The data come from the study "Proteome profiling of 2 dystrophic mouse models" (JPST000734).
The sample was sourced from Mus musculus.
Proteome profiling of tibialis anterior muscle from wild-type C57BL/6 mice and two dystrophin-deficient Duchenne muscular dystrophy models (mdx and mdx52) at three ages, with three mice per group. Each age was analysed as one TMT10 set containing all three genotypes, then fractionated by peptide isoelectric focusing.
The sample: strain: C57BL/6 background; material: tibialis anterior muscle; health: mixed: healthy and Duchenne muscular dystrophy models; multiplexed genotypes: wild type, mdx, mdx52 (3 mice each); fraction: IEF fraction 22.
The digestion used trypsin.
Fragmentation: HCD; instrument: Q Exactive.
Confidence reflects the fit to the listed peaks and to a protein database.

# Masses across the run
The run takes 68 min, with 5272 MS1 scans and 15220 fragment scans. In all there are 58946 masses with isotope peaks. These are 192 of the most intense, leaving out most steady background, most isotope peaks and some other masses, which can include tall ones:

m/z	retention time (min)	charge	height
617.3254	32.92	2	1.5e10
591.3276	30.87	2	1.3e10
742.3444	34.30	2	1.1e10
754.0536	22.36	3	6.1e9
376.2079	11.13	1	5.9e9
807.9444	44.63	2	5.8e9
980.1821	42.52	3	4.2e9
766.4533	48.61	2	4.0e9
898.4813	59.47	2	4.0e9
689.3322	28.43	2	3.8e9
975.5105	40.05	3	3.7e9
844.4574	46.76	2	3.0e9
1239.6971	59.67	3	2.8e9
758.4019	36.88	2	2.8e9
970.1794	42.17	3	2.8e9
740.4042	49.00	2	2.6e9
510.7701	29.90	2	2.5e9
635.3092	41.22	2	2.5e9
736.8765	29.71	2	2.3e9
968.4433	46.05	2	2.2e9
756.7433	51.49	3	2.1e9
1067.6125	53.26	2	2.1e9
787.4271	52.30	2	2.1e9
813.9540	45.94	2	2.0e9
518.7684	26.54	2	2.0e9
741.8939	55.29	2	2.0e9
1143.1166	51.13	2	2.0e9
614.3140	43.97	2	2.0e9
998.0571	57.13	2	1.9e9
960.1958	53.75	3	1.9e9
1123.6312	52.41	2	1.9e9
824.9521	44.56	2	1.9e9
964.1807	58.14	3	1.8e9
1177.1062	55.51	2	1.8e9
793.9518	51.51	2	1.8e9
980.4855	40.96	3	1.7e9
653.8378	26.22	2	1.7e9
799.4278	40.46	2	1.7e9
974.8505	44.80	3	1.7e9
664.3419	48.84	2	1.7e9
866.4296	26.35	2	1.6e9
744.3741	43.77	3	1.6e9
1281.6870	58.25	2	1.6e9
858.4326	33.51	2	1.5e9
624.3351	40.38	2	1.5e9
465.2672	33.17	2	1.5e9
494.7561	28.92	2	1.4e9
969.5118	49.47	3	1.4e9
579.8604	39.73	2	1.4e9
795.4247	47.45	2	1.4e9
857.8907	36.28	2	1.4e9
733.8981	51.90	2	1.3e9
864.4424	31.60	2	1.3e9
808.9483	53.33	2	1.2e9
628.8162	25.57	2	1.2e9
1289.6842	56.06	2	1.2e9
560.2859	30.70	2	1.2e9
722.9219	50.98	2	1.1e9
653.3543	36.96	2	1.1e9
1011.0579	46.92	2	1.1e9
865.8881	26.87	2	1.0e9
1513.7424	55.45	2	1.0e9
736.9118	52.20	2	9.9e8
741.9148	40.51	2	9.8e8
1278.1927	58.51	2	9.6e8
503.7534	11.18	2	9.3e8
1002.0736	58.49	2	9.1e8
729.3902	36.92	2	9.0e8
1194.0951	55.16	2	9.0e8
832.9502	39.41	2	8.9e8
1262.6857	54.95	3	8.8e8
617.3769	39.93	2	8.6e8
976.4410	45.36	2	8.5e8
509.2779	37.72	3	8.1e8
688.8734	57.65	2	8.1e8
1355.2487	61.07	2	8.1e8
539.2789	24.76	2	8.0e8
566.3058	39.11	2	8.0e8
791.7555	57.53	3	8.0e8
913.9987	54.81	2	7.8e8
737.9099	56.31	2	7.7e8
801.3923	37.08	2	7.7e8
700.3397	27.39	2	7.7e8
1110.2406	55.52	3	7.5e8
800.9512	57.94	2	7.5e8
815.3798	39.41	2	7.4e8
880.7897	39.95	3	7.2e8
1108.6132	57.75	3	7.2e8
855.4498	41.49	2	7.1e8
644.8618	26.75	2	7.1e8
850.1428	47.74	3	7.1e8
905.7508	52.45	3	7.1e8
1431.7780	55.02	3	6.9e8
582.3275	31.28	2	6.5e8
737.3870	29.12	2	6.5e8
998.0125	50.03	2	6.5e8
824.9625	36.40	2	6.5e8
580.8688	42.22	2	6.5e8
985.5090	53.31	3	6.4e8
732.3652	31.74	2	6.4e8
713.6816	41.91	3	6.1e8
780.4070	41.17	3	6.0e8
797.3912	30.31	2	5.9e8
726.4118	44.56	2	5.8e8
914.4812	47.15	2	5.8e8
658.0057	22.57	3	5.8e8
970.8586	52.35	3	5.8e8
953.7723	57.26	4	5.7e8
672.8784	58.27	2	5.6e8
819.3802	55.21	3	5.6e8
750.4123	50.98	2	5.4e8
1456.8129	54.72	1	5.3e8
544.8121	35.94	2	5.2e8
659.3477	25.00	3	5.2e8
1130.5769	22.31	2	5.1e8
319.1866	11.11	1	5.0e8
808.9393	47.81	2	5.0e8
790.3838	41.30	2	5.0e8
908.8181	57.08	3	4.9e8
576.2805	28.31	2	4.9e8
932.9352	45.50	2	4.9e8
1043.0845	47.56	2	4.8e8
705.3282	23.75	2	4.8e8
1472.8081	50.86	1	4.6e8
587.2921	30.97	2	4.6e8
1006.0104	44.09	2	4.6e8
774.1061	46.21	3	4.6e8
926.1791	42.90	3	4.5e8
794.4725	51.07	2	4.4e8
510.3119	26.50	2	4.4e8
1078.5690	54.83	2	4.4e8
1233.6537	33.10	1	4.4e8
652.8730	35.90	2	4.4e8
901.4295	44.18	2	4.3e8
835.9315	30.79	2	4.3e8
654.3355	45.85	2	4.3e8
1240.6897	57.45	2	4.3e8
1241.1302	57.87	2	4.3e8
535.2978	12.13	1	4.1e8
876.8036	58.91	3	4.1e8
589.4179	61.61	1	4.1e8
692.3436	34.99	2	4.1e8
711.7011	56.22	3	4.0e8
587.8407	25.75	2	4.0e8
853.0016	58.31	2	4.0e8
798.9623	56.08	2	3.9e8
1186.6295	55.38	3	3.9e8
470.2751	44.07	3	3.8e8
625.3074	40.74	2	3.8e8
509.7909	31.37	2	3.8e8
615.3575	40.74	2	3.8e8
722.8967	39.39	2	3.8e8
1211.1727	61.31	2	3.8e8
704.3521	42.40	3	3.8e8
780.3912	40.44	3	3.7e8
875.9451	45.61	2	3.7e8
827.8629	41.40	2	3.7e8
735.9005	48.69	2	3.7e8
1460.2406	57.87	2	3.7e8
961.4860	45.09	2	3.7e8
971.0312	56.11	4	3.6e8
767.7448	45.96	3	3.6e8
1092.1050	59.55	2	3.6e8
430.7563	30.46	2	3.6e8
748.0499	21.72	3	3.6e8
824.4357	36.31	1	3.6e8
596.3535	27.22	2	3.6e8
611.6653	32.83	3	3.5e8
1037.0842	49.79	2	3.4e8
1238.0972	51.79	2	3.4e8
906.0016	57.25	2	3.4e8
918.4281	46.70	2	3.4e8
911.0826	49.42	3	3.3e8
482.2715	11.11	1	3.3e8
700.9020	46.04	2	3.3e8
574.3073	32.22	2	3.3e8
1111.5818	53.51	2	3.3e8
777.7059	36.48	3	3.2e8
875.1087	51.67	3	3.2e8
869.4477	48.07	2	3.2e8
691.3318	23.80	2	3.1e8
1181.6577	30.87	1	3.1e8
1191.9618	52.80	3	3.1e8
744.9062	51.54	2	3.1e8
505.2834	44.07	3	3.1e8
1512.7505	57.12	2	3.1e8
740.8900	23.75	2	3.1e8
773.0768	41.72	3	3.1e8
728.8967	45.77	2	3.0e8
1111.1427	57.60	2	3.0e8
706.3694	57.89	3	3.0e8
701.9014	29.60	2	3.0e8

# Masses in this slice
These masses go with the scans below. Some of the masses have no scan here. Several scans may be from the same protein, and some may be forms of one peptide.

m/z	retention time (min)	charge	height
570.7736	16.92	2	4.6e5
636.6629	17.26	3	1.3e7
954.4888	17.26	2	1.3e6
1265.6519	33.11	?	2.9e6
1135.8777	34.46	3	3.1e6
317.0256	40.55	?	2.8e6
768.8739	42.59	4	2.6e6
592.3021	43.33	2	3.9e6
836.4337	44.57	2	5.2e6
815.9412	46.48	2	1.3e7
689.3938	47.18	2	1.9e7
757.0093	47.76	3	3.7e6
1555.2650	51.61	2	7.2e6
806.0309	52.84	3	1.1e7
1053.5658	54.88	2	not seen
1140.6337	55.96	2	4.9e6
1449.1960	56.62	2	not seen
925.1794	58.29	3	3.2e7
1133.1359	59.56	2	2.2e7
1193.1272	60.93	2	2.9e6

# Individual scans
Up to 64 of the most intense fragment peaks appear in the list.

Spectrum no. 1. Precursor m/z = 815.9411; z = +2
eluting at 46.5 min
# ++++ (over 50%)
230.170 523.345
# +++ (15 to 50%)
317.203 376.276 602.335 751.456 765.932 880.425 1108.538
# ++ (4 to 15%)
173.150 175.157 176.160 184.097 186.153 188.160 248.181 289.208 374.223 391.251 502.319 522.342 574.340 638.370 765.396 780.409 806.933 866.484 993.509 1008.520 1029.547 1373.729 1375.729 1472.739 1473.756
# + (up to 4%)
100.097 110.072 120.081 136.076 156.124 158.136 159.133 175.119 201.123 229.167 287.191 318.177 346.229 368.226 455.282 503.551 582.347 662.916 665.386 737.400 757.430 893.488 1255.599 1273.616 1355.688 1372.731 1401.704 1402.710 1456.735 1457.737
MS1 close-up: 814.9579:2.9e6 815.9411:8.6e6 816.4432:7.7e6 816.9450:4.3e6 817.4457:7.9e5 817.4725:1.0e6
Peak annotations:
376.276,y1
523.345,y2
638.370,y3
751.456,y4
866.484,y5
1029.547,y6
317.203,b1
374.223,b2
602.335,b3
765.396,b4
880.425,b5
993.509,b6
1108.538,b7
1255.599,b8
289.208,a1
346.229,a2
574.340,a3
737.400,a4
806.933,parent-H2O++
120.081,Imm-F
136.076,Imm-Y
230.170,intact tag
Top hit: [+229.1629]-SGK[+100.0160]YDLDFK[+229.1629]
Confidence in the match: very likely, 90%

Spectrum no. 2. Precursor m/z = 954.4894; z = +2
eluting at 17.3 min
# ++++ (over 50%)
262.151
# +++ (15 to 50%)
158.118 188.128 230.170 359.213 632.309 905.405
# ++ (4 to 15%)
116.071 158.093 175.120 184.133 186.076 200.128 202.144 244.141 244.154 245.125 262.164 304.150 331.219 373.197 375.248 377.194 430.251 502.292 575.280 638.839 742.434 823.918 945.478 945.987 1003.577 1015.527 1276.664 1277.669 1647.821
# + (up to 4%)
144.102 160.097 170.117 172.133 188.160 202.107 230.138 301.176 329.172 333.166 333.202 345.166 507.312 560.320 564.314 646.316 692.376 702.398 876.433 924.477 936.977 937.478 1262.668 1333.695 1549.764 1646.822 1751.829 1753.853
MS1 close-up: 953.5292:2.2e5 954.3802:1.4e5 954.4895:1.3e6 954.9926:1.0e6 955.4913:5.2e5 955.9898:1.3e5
Peak annotations:
175.120,y1
262.151,y2
575.280,y5
646.316,y6
1003.577,y7
502.292,y7++
1276.664,y10
638.839,y10++
1549.764,y13
359.213,b1
430.251,b2
632.309,b4
905.405,b7
1262.668,b8
1333.695,b9
1646.822,b12
823.918,b12++
158.093,y1-NH3
244.141,y2-H2O
245.125,y2-NH3
331.219,a1
945.478,parent-H2O++
945.987,parent-NH3++
230.170,intact tag
1277.669,y10 iso1
Top hit: [+229.1629]-EASDGTDK[+229.1629]APTDSR
Confidence in the match: near certain, 99%

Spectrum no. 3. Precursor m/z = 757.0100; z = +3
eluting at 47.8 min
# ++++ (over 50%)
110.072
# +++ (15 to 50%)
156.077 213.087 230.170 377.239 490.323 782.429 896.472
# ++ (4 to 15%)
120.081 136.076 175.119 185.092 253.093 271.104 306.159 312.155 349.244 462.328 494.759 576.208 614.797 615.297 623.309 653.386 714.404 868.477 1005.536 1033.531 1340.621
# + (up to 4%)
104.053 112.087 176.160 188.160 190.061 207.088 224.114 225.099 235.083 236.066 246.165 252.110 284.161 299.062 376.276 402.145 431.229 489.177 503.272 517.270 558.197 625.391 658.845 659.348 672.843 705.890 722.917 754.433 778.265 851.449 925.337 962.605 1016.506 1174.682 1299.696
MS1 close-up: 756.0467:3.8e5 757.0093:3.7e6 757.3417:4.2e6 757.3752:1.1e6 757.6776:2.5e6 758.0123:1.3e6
Peak annotations:
156.077,y1
271.104,y2
402.145,y3
489.177,y4
576.208,y5
778.265,y7
925.337,y8
377.239,b1
490.323,b2
653.386,b3
782.429,b4
896.472,b5
1033.531,b6
517.270,b6++
623.309,b8++
672.843,b9++
253.093,y2-H2O
558.197,y5-H2O
1016.506,b6-NH3
614.797,b8-NH3++
349.244,a1
462.328,a2
625.391,a3
754.433,a4
868.477,a5
1005.536,a6
185.092,internal PD-CO
213.087,internal PD
224.114,internal NH-CO
252.110,internal NH
312.155,internal PDV
104.053,Imm-M
110.072,Imm-H
120.081,Imm-F
136.076,Imm-Y
230.170,intact tag
615.297,b8-NH3++ iso1
Top hit: [+229.1629]-FIYENHPDVFSDSSMDH
Confidence in the match: near certain, 99%

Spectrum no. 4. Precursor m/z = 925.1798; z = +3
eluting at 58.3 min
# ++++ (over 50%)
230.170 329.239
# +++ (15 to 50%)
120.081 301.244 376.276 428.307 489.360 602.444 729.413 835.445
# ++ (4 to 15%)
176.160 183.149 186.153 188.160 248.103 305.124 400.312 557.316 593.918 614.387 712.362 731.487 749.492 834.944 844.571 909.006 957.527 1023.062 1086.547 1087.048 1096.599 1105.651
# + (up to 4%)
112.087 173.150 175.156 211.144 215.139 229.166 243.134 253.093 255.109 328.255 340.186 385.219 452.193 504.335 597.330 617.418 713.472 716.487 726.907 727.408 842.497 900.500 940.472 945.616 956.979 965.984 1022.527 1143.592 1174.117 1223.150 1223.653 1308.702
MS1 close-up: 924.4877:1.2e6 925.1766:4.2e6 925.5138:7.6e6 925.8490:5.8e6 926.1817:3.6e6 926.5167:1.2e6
Peak annotations:
376.276,y1
489.360,y2
602.444,y3
731.487,y4
844.571,y5
945.616,y6
1105.651,y7
909.006,y13++
1023.062,y15++
1223.150,y18++
329.239,b1
428.307,b2
614.387,b3
729.413,b4
842.497,b5
957.527,b6
557.316,b7++
726.907,b10++
834.944,b12++
1086.547,b16++
713.472,y4-H2O
900.500,y13-NH3++
1096.599,b7-NH3
597.330,b8-NH3++
301.244,a1
400.312,a2
183.149,internal PL-CO
211.144,internal PL
215.139,internal TL
243.134,internal LE
340.186,internal PLE
385.219,internal LDR
112.087,Imm-R-NH3
230.170,intact tag
727.408,b10++ iso1
835.445,b12++ iso1
1087.048,b16++ iso1
1223.653,y18++ iso1
Top hit: [+229.1629]-VVWDLDRPLETDC[+57.0215]TLELLK[+229.1629]
Confidence in the match: near certain, 99%

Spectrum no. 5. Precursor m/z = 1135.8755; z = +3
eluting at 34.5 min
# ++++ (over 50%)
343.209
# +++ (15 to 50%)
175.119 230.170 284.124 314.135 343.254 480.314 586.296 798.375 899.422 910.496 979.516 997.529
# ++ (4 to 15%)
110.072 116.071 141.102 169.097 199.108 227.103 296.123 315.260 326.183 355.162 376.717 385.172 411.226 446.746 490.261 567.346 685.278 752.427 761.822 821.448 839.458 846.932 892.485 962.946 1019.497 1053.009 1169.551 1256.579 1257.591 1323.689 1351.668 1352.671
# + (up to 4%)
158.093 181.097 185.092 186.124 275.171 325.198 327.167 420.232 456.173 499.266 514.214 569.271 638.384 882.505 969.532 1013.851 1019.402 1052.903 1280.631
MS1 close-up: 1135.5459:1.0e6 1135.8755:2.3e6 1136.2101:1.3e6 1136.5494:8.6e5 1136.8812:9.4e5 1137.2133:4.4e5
Peak annotations:
175.119,y1
343.209,y3
586.296,y5
798.375,y7
899.422,y8
1169.551,y11
1256.579,y12
343.254,b1
480.314,b2
567.346,b3
638.384,b4
752.427,b5
376.717,b5++
839.458,b6
420.232,b6++
910.496,b7
997.529,b8
499.266,b8++
158.093,y1-NH3
325.198,y3-H2O
326.183,y3-NH3
569.271,y5-NH3
275.171,b3-H2O++
821.448,b6-H2O
411.226,b6-H2O++
892.485,b7-H2O
446.746,b7-H2O++
979.516,b8-H2O
490.261,b8-H2O++
315.260,a1
882.505,a7
969.532,a8
141.102,internal AP-CO
169.097,internal AP
181.097,internal PT-H2O
185.092,internal SP
199.108,internal PT
227.103,internal PE
284.124,internal PEG
296.123,internal SPE-H2O
314.135,internal SPE
327.167,internal GAPT
355.162,internal PEGA
385.172,internal ASPE
456.173,internal PDQD
514.214,internal PTDAE
110.072,Imm-H
230.170,intact tag
1257.591,y12 iso1
Top hit: [+229.1629]-IHSANSASPEGAPTDAEN[+0.9840]GISGNVTPDQDPAR
Confidence in the match: toss-up, 60%
Could also be: [+229.1629]-IHSANSASPEGAPTDAENGISGNVTPDQDPAR selected as M+1 (long shot, 30%)
The 1 Da shift has two readings: isotope or deamidation.

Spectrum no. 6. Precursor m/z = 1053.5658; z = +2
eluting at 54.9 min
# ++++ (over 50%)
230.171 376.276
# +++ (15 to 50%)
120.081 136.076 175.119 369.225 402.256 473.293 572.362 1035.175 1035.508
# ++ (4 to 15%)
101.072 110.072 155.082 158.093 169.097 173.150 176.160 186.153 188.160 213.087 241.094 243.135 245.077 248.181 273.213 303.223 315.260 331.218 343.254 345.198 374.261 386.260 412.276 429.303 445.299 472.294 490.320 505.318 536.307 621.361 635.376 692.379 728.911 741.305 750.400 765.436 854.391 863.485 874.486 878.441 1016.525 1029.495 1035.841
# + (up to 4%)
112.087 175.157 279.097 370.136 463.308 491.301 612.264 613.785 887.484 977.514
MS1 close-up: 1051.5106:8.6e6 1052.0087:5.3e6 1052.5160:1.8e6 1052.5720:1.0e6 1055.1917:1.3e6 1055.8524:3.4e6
Peak annotations:
376.276,y1
491.301,y2
692.379,y4
878.441,y6
977.514,y7
331.218,b1
402.256,b2
473.293,b3
572.362,b4
887.484,b6
1016.525,b7
303.223,a1
374.261,a2
445.299,a3
230.171,intact tag
Top hit: [+229.1629]-TAAVWEEIVGESNDK[+229.1629]
Confidence in the match: near certain, 99%

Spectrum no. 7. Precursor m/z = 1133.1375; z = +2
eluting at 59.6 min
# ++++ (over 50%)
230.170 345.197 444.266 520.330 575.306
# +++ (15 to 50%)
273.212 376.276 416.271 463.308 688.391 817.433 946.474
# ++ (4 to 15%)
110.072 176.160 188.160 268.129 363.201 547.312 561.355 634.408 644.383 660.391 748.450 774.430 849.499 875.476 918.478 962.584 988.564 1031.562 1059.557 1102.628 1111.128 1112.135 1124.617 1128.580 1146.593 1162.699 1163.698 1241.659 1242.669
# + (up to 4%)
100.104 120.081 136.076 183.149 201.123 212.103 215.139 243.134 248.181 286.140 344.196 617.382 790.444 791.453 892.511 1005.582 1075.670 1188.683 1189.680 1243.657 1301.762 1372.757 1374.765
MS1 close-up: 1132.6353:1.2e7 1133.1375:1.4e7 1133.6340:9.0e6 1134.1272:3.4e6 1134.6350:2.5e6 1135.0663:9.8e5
Peak annotations:
376.276,y1
463.308,y2
520.330,y3
791.453,y5
892.511,y6
1005.582,y7
345.197,b1
444.266,b2
575.306,b3
688.391,b4
817.433,b5
946.474,b6
1059.557,b7
1146.593,b8
1372.757,b10
774.430,y5-NH3
875.476,y6-NH3
988.564,y7-NH3
1188.683,y9-NH3
1301.762,y10-NH3
1128.580,b8-H2O
1241.659,b9-H2O
416.271,a2
547.312,a3
660.391,a4
918.478,a6
1031.562,a7
201.123,internal LS
215.139,internal LT
243.134,internal LE
230.170,intact tag
1189.680,y9-NH3 iso1
1242.669,b9-H2O iso1
Top hit: [+229.1629]-DVMLEELSLLTN[+0.9840]RGSK[+229.1629] selected as M+1
Confidence in the match: very likely, 90%

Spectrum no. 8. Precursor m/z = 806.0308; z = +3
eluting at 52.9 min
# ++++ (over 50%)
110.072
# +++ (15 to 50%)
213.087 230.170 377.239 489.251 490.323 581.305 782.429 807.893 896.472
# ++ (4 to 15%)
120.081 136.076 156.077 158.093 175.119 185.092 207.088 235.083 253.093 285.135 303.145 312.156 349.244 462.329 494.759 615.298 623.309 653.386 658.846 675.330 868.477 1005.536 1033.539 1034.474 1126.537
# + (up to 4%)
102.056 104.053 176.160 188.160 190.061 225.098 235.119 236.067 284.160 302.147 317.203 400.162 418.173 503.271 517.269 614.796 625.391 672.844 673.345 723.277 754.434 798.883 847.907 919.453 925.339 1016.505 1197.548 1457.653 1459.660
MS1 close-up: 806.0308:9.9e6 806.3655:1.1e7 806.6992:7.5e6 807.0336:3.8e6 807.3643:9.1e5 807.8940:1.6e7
Against scan 3, the neutral mass is about 147.06 Da heavier. Recurring here: that scan's b2, b3, b4, b5, b6, b6++, b8++ and b9++. Moved by the same mass: scan 3's y1 to 303.145 (y2 here), y2 to 418.173 (y3 here), y5 to 723.277 (y6 here), y7 to 925.339 (y8 here).
Peak annotations:
303.145,y2
418.173,y3
723.277,y6
925.339,y8
377.239,b1
490.323,b2
653.386,b3
782.429,b4
896.472,b5
1033.539,b6
517.269,b6++
623.309,b8++
672.844,b9++
285.135,y2-H2O
400.162,y3-H2O
1016.505,b6-NH3
614.796,b8-NH3++
349.244,a1
462.329,a2
625.391,a3
754.434,a4
868.477,a5
1005.536,a6
185.092,internal PD-CO
213.087,internal PD
225.098,internal DH-CO
235.119,internal HP
253.093,internal DH
312.156,internal PDV
102.056,Imm-E
104.053,Imm-M
110.072,Imm-H
120.081,Imm-F
136.076,Imm-Y
230.170,intact tag
615.298,b8-NH3++ iso1
673.345,b9++ iso1
Top hit: [+229.1629]-FIYENHPDVFSDSSMDHF
Confidence in the match: near certain, 99%

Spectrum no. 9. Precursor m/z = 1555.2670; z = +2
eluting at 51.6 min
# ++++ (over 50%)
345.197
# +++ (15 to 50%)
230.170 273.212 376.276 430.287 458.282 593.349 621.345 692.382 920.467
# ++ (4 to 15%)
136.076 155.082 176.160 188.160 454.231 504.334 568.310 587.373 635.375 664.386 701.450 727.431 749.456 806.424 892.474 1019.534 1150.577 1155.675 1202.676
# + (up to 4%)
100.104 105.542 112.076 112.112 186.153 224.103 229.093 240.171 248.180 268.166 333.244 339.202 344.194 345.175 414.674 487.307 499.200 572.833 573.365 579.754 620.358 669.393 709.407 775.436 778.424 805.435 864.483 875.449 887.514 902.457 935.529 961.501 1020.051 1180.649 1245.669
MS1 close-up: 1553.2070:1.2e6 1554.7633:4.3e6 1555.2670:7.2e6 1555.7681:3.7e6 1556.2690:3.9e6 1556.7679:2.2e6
Peak annotations:
376.276,y1
345.197,b1
458.282,b2
621.345,b3
692.382,b4
806.424,b5
920.467,b6
1019.534,b7
1150.577,b8
487.307,y2-H2O
775.436,y4-NH3
961.501,y6-NH3
902.457,b6-H2O
430.287,a2
593.349,a3
664.386,a4
778.424,a5
892.474,a6
155.082,internal PG
229.093,internal NN
268.166,internal PGI
339.202,internal PGIA
454.231,internal PGIAD
136.076,Imm-Y
230.170,intact tag
Top hit: [+229.1629]-DLYANNVMSGGTTM[+15.9949]YPGIADRMQ[+0.9840]K[+229.1629] selected as M+1
Confidence in the match: likely, 65%
Could also be: [+229.1629]-DLYANNVMSGGTTM[+15.9949]YPGIADRMQK[+229.1629] selected as M+2 (long shot, 15%); [+229.1629]-DLYANNVMSGGTTMYP[+15.9949]GIADRMQK[+229.1629] selected as M+2 (long shot, 5%)

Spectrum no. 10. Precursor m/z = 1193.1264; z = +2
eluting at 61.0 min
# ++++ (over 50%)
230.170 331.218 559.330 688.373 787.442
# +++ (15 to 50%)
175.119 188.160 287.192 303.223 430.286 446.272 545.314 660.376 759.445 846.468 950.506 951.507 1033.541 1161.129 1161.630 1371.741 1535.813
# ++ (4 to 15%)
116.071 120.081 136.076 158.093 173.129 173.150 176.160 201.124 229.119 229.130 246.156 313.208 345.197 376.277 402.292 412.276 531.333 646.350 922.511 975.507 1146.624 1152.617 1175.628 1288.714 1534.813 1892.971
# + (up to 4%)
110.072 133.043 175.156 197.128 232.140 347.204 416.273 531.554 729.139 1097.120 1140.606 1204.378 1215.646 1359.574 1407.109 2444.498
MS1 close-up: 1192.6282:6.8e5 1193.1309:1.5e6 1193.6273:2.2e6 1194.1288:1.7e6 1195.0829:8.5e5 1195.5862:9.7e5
Peak annotations:
175.119,y1
246.156,y2
347.204,y3
446.272,y4
646.350,y6
846.468,y8
975.507,y9
1175.628,y11
1288.714,y12
331.218,b1
430.286,b2
559.330,b3
688.373,b4
787.442,b5
950.506,b6
158.093,y1-NH3
229.130,y2-NH3
1371.741,y13-CH4SO
1534.813,y14-CH4SO
412.276,b2-H2O
1033.541,b7-CH4SO
1146.624,b8-CH4SO
303.223,a1
402.292,a2
531.333,a3
660.376,a4
759.445,a5
922.511,a6
1161.129,parent-CH4SO++
173.129,internal LS-CO
201.124,internal LS
229.119,internal VE
136.076,Imm-Y
230.170,intact tag
951.507,b6 iso1
1161.630,parent-CH4SO++ iso1
1535.813,y14-CH4SO iso1
Top hit: [+229.1629]-TVEEVYM[+15.9949]LSIESLAEVTAR
Confidence in the match: near certain, 99%

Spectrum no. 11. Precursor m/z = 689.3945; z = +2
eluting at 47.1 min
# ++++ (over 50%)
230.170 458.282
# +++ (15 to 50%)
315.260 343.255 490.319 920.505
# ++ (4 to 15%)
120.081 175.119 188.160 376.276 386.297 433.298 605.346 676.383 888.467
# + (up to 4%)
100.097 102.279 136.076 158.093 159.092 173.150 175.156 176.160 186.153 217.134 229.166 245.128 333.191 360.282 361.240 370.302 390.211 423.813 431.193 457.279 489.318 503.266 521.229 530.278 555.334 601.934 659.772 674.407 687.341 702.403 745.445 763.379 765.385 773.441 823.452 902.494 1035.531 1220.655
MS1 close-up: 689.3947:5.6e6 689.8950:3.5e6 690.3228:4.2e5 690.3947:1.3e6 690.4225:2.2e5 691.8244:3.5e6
Peak annotations:
376.276,y1
433.298,y2
490.319,y3
605.346,y4
676.383,y5
823.452,y6
920.505,y7
1035.531,y8
343.255,b1
458.282,b2
555.334,b3
702.403,b4
773.441,b5
888.467,b6
902.494,y7-H2O
315.260,a1
674.407,a4
745.445,a5
217.134,internal PF-CO
245.128,internal PF
431.193,internal DPFA
120.081,Imm-F
230.170,intact tag
Top hit: [+229.1629]-LDPFADGGK[+229.1629]
Confidence in the match: near certain, 99%

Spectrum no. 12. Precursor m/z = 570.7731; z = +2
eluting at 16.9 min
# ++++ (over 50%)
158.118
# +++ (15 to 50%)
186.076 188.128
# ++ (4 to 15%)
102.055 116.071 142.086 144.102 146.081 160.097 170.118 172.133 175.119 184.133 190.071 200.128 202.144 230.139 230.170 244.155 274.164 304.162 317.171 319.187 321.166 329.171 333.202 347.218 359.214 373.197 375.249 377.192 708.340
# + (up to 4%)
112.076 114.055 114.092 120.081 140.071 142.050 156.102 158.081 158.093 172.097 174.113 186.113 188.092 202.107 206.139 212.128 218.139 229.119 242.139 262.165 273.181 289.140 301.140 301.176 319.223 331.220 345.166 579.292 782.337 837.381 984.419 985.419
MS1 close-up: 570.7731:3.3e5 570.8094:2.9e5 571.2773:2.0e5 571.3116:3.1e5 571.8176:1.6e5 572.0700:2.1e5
Peak annotations:
175.119,y1
304.162,y2
782.337,y6
359.214,b1
579.292,b3
708.340,b4
837.381,b5
158.093,y1-NH3
331.220,a1
102.055,Imm-E
230.170,intact tag
Top hit: [+229.1629]-EYGEEER
Confidence in the match: toss-up, 45%

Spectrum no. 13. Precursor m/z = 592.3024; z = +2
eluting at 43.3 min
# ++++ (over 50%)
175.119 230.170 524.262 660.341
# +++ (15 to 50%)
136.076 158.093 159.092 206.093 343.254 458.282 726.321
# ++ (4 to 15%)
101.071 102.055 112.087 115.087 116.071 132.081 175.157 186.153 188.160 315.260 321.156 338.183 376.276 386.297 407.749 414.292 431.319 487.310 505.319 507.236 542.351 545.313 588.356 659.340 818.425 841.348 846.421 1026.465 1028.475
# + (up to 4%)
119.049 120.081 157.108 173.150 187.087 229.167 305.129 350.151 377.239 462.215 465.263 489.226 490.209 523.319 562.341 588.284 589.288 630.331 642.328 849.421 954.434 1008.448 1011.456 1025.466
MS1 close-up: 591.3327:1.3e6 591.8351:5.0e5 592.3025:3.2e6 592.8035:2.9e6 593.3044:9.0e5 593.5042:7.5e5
Peak annotations:
175.119,y1
338.183,y2
524.262,y3
726.321,y5
841.348,y6
343.254,b1
458.282,b2
545.313,b3
660.341,b4
846.421,b5
157.108,y1-H2O
158.093,y1-NH3
321.156,y2-NH3
507.236,y3-NH3
642.328,b4-H2O
315.260,a1
818.425,a5
350.151,internal WY
112.087,Imm-R-NH3
136.076,Imm-Y
159.092,Imm-W
230.170,intact tag
Top hit: [+229.1629]-LDSDWYR
Confidence in the match: near certain, 99%

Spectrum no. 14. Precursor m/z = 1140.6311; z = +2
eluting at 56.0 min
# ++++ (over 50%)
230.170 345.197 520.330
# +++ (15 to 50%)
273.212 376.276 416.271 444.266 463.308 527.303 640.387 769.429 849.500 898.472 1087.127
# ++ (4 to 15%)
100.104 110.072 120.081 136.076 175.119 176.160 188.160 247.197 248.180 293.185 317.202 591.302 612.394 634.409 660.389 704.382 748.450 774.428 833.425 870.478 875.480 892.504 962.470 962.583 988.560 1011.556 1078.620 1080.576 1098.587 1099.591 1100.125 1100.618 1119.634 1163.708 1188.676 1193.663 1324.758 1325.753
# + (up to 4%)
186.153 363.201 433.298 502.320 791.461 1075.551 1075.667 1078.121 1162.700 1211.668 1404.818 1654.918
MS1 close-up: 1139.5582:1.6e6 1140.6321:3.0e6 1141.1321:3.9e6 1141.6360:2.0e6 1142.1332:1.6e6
Peak annotations:
376.276,y1
463.308,y2
520.330,y3
791.461,y5
892.504,y6
345.197,b1
444.266,b2
591.302,b3
704.382,b4
833.425,b5
962.470,b6
1075.551,b7
502.320,y3-H2O
774.428,y5-NH3
875.480,y6-NH3
988.560,y7-NH3
1188.676,y9-NH3
527.303,b3-CH4SO
640.387,b4-CH4SO
769.429,b5-CH4SO
898.472,b6-CH4SO
1011.556,b7-CH4SO
1098.587,b8-CH4SO
1211.668,b9-CH4SO
1324.758,b10-CH4SO
317.202,a1
416.271,a2
230.170,intact tag
1099.591,b8-CH4SO iso1
1325.753,b10-CH4SO iso1
Top hit: [+229.1629]-DVM[+15.9949]LEELSLLTN[+0.9840]RGSK[+229.1629]
Confidence in the match: likely, 75%
Could also be: [+229.1629]-DVM[+15.9949]LEELSLLTNR[+0.9840]GSK[+229.1629] (long shot, 10%); [+229.1629]-DVM[+15.9949]LEELSLLTRN[+0.9840]GSK[+229.1629] (long shot, 5%)

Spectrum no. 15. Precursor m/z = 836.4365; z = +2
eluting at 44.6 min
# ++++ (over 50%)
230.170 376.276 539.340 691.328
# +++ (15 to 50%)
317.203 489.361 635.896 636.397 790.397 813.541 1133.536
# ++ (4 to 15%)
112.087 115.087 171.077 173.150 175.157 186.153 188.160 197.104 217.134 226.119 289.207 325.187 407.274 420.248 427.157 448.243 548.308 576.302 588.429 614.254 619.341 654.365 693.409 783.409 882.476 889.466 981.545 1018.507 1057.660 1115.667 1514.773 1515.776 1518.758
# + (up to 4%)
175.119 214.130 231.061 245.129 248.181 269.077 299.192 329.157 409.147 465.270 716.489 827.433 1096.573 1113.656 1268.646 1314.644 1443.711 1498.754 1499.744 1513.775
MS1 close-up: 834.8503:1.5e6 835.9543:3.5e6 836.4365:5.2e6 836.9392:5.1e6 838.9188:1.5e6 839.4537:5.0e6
Peak annotations:
376.276,y1
539.340,y2
654.365,y3
783.409,y4
882.476,y5
981.545,y6
1096.573,y7
317.203,b1
448.243,b2
576.302,b3
691.328,b4
790.397,b5
889.466,b6
1018.507,b7
1133.536,b8
289.207,a1
420.248,a2
548.308,a3
827.433,parent-H2O++
230.170,intact tag
Top hit: [+229.1629]-SMQDVVEDYK[+229.1629]
Confidence in the match: near certain, 99%

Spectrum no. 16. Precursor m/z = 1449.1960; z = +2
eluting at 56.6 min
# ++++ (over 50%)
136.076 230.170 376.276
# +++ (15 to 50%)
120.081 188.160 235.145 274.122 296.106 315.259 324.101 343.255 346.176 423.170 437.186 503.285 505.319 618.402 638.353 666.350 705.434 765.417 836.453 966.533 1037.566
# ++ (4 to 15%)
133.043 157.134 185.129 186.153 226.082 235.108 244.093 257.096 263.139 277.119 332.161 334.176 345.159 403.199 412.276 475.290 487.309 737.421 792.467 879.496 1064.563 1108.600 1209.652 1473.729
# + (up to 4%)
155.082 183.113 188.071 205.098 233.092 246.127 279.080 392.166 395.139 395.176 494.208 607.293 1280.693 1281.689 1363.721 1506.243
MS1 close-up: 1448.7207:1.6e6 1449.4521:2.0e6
Peak annotations:
376.276,y1
505.319,y2
618.402,y3
705.434,y4
792.467,y5
879.496,y6
966.533,y7
1037.566,y8
1108.600,y9
1209.652,y10
1280.693,y11
836.453,b5
487.309,y2-H2O
1363.721,y12-CH4SO
334.176,internal YVA
120.081,Imm-F
133.043,Imm-C(cam)
136.076,Imm-Y
230.170,intact tag
1281.689,y11 iso1
Top hit: [+229.1629]-C[+57.0215]YVALDFENEM[+15.9949]ATAASSSSLEK[+229.1629]
Confidence in the match: near certain, 98%

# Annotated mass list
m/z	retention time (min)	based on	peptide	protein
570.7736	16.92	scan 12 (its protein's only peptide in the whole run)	[+229.1629]-EYGEEER (only a guess)	Dnajc25, if the peptide is right (rests on one peptide)
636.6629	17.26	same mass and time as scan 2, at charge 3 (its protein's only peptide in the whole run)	[+229.1629]-EASDGTDK[+229.1629]APTDSR	Ppfibp1 (rests on one peptide)
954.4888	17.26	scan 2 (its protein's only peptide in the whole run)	[+229.1629]-EASDGTDK[+229.1629]APTDSR	Ppfibp1 (rests on one peptide)
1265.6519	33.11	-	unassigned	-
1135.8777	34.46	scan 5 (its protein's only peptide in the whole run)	[+229.1629]-IHSANSASPEGAPTDAEN[+0.9840]GISGNVTPDQDPAR (uncertain)	Fam114a1 (rests on one peptide)
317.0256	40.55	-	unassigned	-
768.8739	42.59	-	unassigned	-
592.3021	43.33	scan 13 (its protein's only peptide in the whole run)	[+229.1629]-LDSDWYR	Sh3d19 (rests on one peptide)
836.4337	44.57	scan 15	[+229.1629]-SMQDVVEDYK[+229.1629]	-
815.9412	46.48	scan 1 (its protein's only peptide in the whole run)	[+229.1629]-SGK[+100.0160]YDLDFK[+229.1629]	Eno1 (rests on one peptide)
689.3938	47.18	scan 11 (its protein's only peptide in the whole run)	[+229.1629]-LDPFADGGK[+229.1629]	Sf3b1 (rests on one peptide)
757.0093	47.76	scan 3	[+229.1629]-FIYENHPDVFSDSSMDH	Myoz1
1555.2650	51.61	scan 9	[+229.1629]-DLYANNVMSGGTTM[+15.9949]YPGIADRMQ[+0.9840]K[+229.1629] selected as M+1 (modification uncertain)	Acta1
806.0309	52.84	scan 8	[+229.1629]-FIYENHPDVFSDSSMDHF	Myoz1
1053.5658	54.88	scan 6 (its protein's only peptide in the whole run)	[+229.1629]-TAAVWEEIVGESNDK[+229.1629]	Seh1l (rests on one peptide)
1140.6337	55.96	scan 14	[+229.1629]-DVM[+15.9949]LEELSLLTN[+0.9840]RGSK[+229.1629] (site uncertain)	Myoz1
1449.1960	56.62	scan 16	[+229.1629]-C[+57.0215]YVALDFENEM[+15.9949]ATAASSSSLEK[+229.1629]	Acta1 (or a close relative)
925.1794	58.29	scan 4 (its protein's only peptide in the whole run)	[+229.1629]-VVWDLDRPLETDC[+57.0215]TLELLK[+229.1629]	Tars1 (rests on one peptide)
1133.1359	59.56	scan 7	[+229.1629]-DVMLEELSLLTN[+0.9840]RGSK[+229.1629] selected as M+1	Myoz1
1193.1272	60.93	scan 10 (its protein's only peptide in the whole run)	[+229.1629]-TVEEVYM[+15.9949]LSIESLAEVTAR	Fam114a1 (rests on one peptide)

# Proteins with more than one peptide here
- Scans 3, 7, 8 and 14: 3 peptides of Myozenin-1 (Myoz1, Q9JK37). These scans cover residues 43-58 and 70-87 of its 296 residues.
- Scans 5 and 10: 2 peptides of Protein Noxp20 (Fam114a1, Q9D281). These scans cover residues 162-193 and 440-458 of its 569 residues.
- Scans 9 and 16: 2 peptides of Actin, alpha skeletal muscle (Acta1, P68134). These scans cover residues 219-240 and 294-317 of its 377 residues. 1 of the peptides could also come from a close relative.